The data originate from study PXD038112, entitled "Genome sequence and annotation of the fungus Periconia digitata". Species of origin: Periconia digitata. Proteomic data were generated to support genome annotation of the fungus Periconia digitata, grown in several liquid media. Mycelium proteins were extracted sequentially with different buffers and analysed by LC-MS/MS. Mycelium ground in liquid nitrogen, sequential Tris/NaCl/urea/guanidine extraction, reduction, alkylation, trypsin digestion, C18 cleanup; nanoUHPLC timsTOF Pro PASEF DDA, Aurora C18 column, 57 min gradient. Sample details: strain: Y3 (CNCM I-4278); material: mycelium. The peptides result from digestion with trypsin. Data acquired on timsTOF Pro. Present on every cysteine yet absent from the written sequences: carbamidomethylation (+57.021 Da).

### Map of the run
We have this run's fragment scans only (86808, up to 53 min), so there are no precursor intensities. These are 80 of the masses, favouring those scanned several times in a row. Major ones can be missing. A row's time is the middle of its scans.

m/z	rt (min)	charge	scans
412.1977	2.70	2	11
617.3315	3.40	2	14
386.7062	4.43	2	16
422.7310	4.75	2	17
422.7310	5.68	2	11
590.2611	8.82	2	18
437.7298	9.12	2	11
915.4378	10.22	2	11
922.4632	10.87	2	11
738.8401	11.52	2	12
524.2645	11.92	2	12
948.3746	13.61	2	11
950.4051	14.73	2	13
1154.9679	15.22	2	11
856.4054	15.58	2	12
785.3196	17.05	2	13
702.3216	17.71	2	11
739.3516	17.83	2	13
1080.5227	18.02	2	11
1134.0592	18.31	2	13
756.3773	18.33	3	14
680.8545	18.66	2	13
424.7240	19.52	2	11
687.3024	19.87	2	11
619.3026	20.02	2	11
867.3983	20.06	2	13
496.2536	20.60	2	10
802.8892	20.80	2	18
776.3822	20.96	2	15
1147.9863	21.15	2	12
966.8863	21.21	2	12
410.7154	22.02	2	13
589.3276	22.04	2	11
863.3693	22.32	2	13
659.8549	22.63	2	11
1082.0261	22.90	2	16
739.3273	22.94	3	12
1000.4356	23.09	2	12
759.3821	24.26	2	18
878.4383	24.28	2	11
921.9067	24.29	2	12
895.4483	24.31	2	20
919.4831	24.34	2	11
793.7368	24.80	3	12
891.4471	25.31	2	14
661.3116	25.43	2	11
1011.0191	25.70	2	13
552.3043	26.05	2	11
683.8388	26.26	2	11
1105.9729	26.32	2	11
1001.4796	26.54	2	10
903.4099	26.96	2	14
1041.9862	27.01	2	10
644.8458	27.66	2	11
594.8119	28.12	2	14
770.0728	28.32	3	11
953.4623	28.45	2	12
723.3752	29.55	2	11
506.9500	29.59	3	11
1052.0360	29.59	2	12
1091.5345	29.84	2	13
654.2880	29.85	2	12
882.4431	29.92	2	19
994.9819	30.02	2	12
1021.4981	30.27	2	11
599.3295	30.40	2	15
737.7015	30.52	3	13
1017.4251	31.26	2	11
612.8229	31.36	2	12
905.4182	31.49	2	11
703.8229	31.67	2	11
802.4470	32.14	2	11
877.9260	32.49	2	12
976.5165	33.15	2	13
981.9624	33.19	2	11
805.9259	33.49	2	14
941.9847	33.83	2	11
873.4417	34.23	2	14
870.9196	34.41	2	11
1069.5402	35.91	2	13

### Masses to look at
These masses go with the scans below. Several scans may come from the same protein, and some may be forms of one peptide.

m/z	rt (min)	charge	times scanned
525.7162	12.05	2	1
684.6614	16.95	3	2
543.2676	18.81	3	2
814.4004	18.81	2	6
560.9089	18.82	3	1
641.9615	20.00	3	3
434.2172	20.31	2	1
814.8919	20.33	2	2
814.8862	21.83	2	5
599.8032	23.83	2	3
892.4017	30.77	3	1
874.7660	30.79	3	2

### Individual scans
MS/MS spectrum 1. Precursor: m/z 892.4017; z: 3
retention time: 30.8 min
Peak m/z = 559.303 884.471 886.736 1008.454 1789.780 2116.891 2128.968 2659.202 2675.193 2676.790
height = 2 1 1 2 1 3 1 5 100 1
Peak labels:
y5	559.303
y8 +PID	884.471
y19(2+)	1008.454
y20 +L	2128.968
b20	2116.891
prec-NH3(3+)	886.736
prec	2675.193
Assignment: TDTTQLNIPAGENQSPAPIDPSIDK with an iron(III) ion in place of three protons (+52.911 Da); the site is not settled (40%); something else (60%)

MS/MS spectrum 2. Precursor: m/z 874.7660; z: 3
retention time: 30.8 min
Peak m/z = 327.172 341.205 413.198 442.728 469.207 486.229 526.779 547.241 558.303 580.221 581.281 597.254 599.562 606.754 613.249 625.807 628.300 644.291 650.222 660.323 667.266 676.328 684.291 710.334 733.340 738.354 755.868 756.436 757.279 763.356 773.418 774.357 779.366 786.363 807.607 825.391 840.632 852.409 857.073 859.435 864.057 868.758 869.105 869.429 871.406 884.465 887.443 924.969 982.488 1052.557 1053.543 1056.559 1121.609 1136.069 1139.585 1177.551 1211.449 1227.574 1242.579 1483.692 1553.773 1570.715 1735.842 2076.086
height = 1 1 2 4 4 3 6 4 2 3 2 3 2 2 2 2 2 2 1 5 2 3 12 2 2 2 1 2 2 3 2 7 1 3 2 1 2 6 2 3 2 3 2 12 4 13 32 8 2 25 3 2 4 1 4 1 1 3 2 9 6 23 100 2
Peak labels:
y8	884.465
y10 +PA	1052.557
y10(2+)	526.779
y11 +S	1139.585
y14(2+) +ENQ	755.868
y17 +PAG	1735.842
y18(2+) +I	924.969
b5	547.241
b6 +L	660.323
b7 +N	774.357
b8 +I	887.443
b14	1483.692
b15 +S	1570.715
y12-NH3(2+)	625.807
b8-H2O	869.429
prec-H2O(3+)	868.758
IDPS internal	413.198
Assignment: TDTTQLNIPAGENQSPAPIDPSIDK (90%)

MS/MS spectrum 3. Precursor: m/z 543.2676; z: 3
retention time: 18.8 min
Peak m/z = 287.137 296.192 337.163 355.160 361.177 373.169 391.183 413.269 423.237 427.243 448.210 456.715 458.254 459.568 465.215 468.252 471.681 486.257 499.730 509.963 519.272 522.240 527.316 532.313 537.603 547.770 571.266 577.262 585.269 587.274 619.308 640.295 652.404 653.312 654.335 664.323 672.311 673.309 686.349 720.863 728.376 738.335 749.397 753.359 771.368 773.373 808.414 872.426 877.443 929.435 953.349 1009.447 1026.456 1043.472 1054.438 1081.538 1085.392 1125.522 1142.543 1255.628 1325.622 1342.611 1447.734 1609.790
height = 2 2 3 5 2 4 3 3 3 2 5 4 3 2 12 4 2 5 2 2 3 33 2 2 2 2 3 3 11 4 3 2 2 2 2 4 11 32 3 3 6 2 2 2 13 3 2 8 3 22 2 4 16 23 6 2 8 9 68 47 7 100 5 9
Peak labels:
y3 +ADR	361.177
y4 +S	448.210
y5 +H	585.269
y7 +VS	771.368
y8 +T	872.426
y9 +G	929.435
y9(2+)	465.215
y10 +N	1043.472
y10(2+)	522.240
y11 +V	1142.543
y12 +L	1255.628
y14(2+) +LS	728.376
b4	373.169
b5 +L	486.257
y7-H2O	753.359
y9-NH3(2+)	456.715
y10-NH3	1026.456
y11-NH3	1125.522
y12-H2O(2+)	619.308
y13-NH3	1325.622
b4-H2O	355.160
a5	458.254
LSLV internal	413.269
Assignment: GDLSLVNGTVSHSADR (99%)

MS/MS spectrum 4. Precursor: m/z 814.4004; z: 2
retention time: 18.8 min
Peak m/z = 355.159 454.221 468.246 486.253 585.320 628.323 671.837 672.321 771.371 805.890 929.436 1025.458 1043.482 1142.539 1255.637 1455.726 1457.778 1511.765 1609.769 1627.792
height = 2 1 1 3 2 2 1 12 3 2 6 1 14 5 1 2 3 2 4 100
Same neutral mass as scan 3, at another charge and at about the same time. The peaks in common include that scan's b5, y7, y9, y10, y11 and y12.
Peak labels:
y7	771.371
y9 +GT	929.436
y10 +N	1043.482
y11 +V	1142.539
y12 +L	1255.637
y12(2+)	628.323
y13(2+) +S	671.837
y14 +L	1455.726
b5	486.253
b6 +V	585.320
y10-H2O	1025.458
b4-H2O	355.159
b5-H2O	468.246
prec-NH3(2+)	805.890
prec	1627.792
Assignment: GDLSLVNGTVSHSADR (90%)

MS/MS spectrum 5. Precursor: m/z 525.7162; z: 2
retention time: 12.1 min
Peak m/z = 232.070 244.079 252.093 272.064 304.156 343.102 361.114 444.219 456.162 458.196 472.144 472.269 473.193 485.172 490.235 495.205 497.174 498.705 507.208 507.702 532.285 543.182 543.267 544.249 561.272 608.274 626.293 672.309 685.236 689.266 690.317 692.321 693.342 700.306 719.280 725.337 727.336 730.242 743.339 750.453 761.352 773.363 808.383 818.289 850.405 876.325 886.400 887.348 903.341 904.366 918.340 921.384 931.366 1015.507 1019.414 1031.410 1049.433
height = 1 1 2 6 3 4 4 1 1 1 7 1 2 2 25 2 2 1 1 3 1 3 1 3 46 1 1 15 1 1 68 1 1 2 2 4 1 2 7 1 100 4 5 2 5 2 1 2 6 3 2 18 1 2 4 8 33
Peak labels:
y2 +ER	304.156
y3 +W	490.235
y4 +A	561.272
y5 +E	690.317
y6 +A	761.352
y7 +C	921.384
b3 +ECA	361.114
b7	876.325
y4-H2O	543.267
y4-NH3	544.249
y5-H2O	672.309
y6-H2O	743.339
y7-NH3	904.366
b2-H2O	272.064
b3-H2O	343.102
b4-H2O	472.144
b5-H2O	543.182
AEAW internal	458.196
Assignment: ECAEAWER (99%)

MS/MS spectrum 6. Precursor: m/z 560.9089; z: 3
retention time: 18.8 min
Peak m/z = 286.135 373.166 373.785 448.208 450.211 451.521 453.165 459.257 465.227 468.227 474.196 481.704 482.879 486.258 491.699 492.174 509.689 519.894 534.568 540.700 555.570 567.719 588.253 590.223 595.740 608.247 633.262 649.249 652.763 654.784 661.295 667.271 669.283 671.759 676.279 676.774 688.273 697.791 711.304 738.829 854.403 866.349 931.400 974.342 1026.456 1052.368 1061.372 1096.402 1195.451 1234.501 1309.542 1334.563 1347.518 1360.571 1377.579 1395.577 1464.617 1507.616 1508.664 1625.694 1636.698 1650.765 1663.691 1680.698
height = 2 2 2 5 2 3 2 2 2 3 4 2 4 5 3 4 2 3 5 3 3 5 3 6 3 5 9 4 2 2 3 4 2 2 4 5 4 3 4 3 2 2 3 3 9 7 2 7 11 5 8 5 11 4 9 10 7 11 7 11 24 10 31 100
Peak labels: no assignments
Assignment: unknown

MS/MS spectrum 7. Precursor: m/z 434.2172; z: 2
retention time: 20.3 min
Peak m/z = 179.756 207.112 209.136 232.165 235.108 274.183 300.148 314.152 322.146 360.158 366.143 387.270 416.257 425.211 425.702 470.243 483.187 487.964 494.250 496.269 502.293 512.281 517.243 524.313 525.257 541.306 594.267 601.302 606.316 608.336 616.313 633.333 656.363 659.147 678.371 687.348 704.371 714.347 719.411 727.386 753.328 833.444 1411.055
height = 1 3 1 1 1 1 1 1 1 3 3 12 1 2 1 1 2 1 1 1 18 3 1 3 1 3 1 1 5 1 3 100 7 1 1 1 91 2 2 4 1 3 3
Peak labels:
y2 +VR	274.183
y3 +I	387.270
y4 +D	502.293
y5 +M	633.333
y6 +A	704.371
b2 +YA	235.108
b3 +M	366.143
b5 +DI	594.267
y5-NH3	616.313
y6-NH3	687.348
a2	207.112
prec-H2O(2+)	425.211
prec-NH3(2+)	425.702
MDI internal	360.158
Assignment: YAMDIVR (99%)

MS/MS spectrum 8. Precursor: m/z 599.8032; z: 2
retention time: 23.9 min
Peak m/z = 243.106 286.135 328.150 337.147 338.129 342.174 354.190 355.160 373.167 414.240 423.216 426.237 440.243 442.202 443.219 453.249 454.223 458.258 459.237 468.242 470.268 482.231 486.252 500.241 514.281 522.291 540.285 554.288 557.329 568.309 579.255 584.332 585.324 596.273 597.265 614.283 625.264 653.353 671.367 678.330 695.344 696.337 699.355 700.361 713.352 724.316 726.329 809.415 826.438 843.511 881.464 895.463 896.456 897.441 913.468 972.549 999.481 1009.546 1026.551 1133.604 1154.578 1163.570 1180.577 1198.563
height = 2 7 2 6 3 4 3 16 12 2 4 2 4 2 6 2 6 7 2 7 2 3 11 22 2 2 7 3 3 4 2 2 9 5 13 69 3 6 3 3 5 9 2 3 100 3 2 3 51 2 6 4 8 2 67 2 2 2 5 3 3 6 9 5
Relative to scan 3, the neutral mass is about 429.19 Da lighter. Shared peaks include scan 3's b4 and b5. Moved by the same mass: scan 3's y7 to 342.174 (y3 here), y9 to 500.241 (y5 here), y10 to 614.283 (y6 here), y11 to 713.352 (y7 here), y12 to 826.438 (y8 here).
Peak labels:
y2 +SH	243.106
y3 +V	342.174
y4 +T	443.219
y5 +G	500.241
y6 +N	614.283
y7 +V	713.352
y8 +L	826.438
y9 +S	913.468
y10 +L	1026.551
b3 +GDL	286.135
b4 +S	373.167
b5 +L	486.252
b6 +V	585.324
b7 +N	699.355
y5-H2O	482.231
y6-H2O	596.273
y6-NH3	597.265
y7-H2O	695.344
y7-NH3	696.337
y8-NH3	809.415
y9-H2O	895.463
y9-NH3	896.456
b4-H2O	355.160
b5-H2O	468.242
a5	458.258
a7	671.367
Assignment: GDLSLVNGTVSH (99%)

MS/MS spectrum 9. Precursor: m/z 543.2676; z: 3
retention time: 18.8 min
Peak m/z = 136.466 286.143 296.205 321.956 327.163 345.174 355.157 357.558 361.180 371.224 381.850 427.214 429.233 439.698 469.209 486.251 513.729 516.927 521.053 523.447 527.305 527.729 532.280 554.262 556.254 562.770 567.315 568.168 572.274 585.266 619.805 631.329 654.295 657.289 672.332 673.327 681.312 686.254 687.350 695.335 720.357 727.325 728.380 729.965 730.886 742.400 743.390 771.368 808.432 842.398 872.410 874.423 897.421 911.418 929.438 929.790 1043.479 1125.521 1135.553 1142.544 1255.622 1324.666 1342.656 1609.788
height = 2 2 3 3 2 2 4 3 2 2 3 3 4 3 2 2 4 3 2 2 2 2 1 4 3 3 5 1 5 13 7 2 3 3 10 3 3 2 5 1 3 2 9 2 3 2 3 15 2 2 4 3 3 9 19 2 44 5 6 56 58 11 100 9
Same precursor as scan 3 and at about the same time. Recurring here: that scan's y5, y7, y8, y9, y10, y11, y12 and y14(2+).
Peak labels:
y3 +ADR	361.180
y5 +HS	585.266
y7 +VS	771.368
y8 +T	872.410
y9 +G	929.438
y10 +N	1043.479
y11 +V	1142.544
y12 +L	1255.622
y13 +S	1342.656
y14(2+) +L	728.380
b3 +GDL	286.143
b5 +SL	486.251
y6-H2O	654.295
y9-H2O	911.418
y10-NH3(2+)	513.729
y11-NH3	1125.521
y11-H2O(2+)	562.770
y12-NH3(2+)	619.805
y13-H2O	1324.666
b4-H2O	355.157
b6-H2O	567.315
GTVS internal	345.174
DLSL internal	429.233
Assignment: GDLSLVNGTVSHSADR (99%)

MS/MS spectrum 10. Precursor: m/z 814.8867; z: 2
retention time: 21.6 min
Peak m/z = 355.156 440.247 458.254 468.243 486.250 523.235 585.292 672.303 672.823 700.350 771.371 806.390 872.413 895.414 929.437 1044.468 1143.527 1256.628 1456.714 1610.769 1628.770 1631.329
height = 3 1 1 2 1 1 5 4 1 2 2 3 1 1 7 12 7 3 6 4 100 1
Relative to scan 4, this peptide measures about 0.97 Da heavier. The peaks in common include scan 4's b5, y7 and y9. Shifted by that mass: that scan's y10 to 1044.468, y11 to 1143.527, y12 to 1256.628, y14 to 1456.714.
Peak labels:
y6	672.303
y7 +V	771.371
y8 +T	872.413
y9 +G	929.437
y10 +N[+0.9840]	1044.468
y11 +V	1143.527
y12 +L	1256.628
y14 +LS	1456.714
b5	486.250
b7 +VN[+0.9840]	700.350
b4-H2O	355.156
b5-H2O	468.243
prec-NH3(2+)	806.390
prec	1628.770
Assignment: GDLSLVN[+0.9840]GTVSHSADR (99%)

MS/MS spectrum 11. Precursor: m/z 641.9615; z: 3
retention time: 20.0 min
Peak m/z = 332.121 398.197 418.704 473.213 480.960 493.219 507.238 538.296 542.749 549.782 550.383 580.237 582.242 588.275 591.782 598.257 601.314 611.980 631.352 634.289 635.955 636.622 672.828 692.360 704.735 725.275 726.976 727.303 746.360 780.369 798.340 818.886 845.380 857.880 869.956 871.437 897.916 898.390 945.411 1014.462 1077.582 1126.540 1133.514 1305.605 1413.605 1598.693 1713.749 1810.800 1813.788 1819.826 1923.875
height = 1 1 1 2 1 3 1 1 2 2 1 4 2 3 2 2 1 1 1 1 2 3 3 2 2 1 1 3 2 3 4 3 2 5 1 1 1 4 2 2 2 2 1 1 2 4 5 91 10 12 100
Peak labels:
y5	580.237
y6 +F	727.303
y7 +A	798.340
y8 +F	945.411
y8(2+)	473.213
y12	1413.605
y15 +DGK	1713.749
y16 +P	1810.800
b10	1126.540
b12(2+) +AF	672.828
prec-H2O(3+)	635.955
prec	1923.875
Assignment: IPDGKPENQFAFSGECK (90%)

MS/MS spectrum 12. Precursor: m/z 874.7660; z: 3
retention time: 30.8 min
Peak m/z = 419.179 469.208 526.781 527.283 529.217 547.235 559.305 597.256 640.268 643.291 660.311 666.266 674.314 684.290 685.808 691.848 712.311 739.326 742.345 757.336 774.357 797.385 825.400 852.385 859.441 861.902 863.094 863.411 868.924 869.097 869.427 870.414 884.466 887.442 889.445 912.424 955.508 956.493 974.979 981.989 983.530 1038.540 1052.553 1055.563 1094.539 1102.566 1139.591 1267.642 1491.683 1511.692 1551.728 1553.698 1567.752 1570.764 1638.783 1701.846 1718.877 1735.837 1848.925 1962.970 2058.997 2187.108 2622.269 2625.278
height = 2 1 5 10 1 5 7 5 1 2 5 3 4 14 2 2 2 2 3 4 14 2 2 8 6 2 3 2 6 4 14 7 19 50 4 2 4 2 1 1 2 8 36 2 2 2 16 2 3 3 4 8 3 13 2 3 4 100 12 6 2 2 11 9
The same precursor as scan 2 and at about the same time. The peaks in common include that scan's b6, b7, b8, y8, y10, y10(2+), y11 and y17.
Peak labels:
y5	559.305
y8 +PID	884.466
y9 +A	955.508
y10 +P	1052.553
y10(2+)	526.781
y11 +S	1139.591
y12 +Q	1267.642
y15 +GEN	1567.752
y16 +A	1638.783
y17 +P	1735.837
y18 +I	1848.925
y19 +N	1962.970
y19(2+)	981.989
y20(2+) +L	1038.540
y21(2+) +Q	1102.566
b4	419.179
b5 +Q	547.235
b6 +L	660.311
b7 +N	774.357
b8 +I	887.442
y20-NH3	2058.997
y21-NH3	2187.108
b5-H2O	529.217
b6-NH3	643.291
b7-NH3	757.336
b8-H2O	869.427
b8-NH3	870.414
b11-H2O	1094.539
b15-NH3	1553.698
prec-NH3(3+)	869.097
prec	2622.269
PAGENQ internal	597.256
Assignment: TDTTQLNIPAGENQSPAPIDPSIDK (99%)

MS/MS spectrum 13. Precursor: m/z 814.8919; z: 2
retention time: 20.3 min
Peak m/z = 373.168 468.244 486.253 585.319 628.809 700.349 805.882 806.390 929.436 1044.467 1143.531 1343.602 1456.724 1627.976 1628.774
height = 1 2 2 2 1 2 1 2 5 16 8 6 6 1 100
Same precursor as scan 10. The peaks in common include scan 10's b5, b7, y9, y10, y11 and y14.
Peak labels:
y9	929.436
y10 +N[+0.9840]	1044.467
y11 +V	1143.531
y12(2+) +L	628.809
y14 +LS	1456.724
b4	373.168
b5 +L	486.253
b6 +V	585.319
b7 +N[+0.9840]	700.349
b5-H2O	468.244
prec-H2O(2+)	805.882
prec	1628.774
prec-H2O(2+)+i	806.390
Assignment: GDLSLVN[+0.9840]GTVSHSADR (90%)

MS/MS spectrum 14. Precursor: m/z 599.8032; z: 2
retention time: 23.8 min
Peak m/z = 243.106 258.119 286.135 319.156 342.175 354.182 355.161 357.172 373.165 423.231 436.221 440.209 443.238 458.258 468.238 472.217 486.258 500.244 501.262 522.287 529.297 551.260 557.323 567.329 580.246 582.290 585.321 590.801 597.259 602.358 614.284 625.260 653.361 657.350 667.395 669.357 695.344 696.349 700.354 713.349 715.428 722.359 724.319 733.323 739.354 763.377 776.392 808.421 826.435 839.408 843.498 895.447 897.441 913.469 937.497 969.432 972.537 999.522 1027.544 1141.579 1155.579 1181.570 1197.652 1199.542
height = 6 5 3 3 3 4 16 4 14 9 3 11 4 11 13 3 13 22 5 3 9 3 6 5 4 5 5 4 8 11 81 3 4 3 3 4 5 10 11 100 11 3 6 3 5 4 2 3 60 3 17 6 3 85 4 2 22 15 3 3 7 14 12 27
Same precursor as scan 8 and at about the same time. The peaks in common include that scan's b6, y2, y3, y5, y6, y7, y8 and y9.
Peak labels:
y2 +SH	243.106
y3 +V	342.175
y5 +GT	500.244
y6 +N	614.284
y7 +V	713.349
y8 +L	826.435
y9 +S	913.469
y11 +DL	1141.579
b3 +GDL	286.135
b4 +S	373.165
b5 +L	486.258
b6 +V	585.321
y6-NH3	597.259
y7-H2O	695.344
y8-H2O	808.421
y9-H2O	895.447
b4-H2O	355.161
b5-H2O	468.238
b8-NH3	739.354
b9-H2O	839.408
a5	458.258
a6	557.323
prec-H2O(2+)	590.801
Assignment: GDLSLVNGTVSH (99%)

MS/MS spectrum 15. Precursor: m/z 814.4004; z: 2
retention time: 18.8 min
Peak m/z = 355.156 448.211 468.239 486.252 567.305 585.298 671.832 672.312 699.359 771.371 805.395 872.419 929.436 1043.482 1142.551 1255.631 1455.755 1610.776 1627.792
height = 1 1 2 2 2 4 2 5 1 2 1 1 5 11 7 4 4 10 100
The same precursor as scan 4 and at about the same time. Recurring here: scan 4's b5, y7, y9, y10, y11, y12, y13(2+) and y14.
Peak labels:
y4	448.211
y6 +SH	672.312
y7 +V	771.371
y8 +T	872.419
y9 +G	929.436
y10 +N	1043.482
y11 +V	1142.551
y12 +L	1255.631
y13(2+) +S	671.832
y14 +L	1455.755
b5	486.252
b7 +VN	699.359
b4-H2O	355.156
b5-H2O	468.239
b6-H2O	567.305
prec-H2O(2+)	805.395
prec	1627.792
Assignment: GDLSLVNGTVSHSADR (99%)

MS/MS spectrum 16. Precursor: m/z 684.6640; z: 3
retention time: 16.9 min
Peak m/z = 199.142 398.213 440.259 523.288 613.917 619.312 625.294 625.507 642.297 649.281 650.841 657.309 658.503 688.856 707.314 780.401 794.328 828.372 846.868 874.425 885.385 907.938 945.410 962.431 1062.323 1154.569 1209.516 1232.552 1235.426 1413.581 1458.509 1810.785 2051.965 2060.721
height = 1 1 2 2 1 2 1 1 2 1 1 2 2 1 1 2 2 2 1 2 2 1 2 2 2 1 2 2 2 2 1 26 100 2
Peak labels:
y8	945.410
y12(2+)	707.314
y16	1810.785
y17(2+) +I	962.431
b14(2+)	780.401
b11-NH3(2+)	619.312
prec	2051.965
Assignment: KIPDGKPENQFAFSGECK (75%); something else (25%)

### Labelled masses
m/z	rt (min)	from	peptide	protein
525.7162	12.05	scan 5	ECAEAWER	Inorganic pyrophosphatase (A0A9W4U635)
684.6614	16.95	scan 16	KIPDGKPENQFAFSGECK (uncertain)	Inorganic pyrophosphatase (A0A9W4U635), if the peptide is right
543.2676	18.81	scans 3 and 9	GDLSLVNGTVSHSADR	Inorganic pyrophosphatase (A0A9W4U635)
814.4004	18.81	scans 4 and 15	GDLSLVNGTVSHSADR	Inorganic pyrophosphatase (A0A9W4U635)
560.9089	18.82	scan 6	no label	-
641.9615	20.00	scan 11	IPDGKPENQFAFSGECK	Inorganic pyrophosphatase (A0A9W4U635)
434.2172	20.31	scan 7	YAMDIVR	Inorganic pyrophosphatase (A0A9W4U635)
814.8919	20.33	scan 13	GDLSLVN[+0.9840]GTVSHSADR	Inorganic pyrophosphatase (A0A9W4U635)
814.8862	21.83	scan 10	GDLSLVN[+0.9840]GTVSHSADR	Inorganic pyrophosphatase (A0A9W4U635)
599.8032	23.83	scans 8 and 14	GDLSLVNGTVSH	Inorganic pyrophosphatase (A0A9W4U635)
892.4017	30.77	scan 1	TDTTQLNIPAGENQSPAPIDPSIDK with an iron(III) ion in place of three protons (+52.911 Da) (unlocalised) (only a guess)	Inorganic pyrophosphatase (A0A9W4U635), if the peptide is right
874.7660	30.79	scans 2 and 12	TDTTQLNIPAGENQSPAPIDPSIDK	Inorganic pyrophosphatase (A0A9W4U635)

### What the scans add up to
- Scans 2, 3, 4, 5, 7, 8, 9, 10, 11, 12, 13, 14 and 15: 6 peptides of Inorganic pyrophosphatase (PDIGIT_LOCUS2079, A0A9W4U635). These scans cover residues 285-301, 305-319 and 328-368 of its 378 residues. Scans 1 and 16 may belong here too.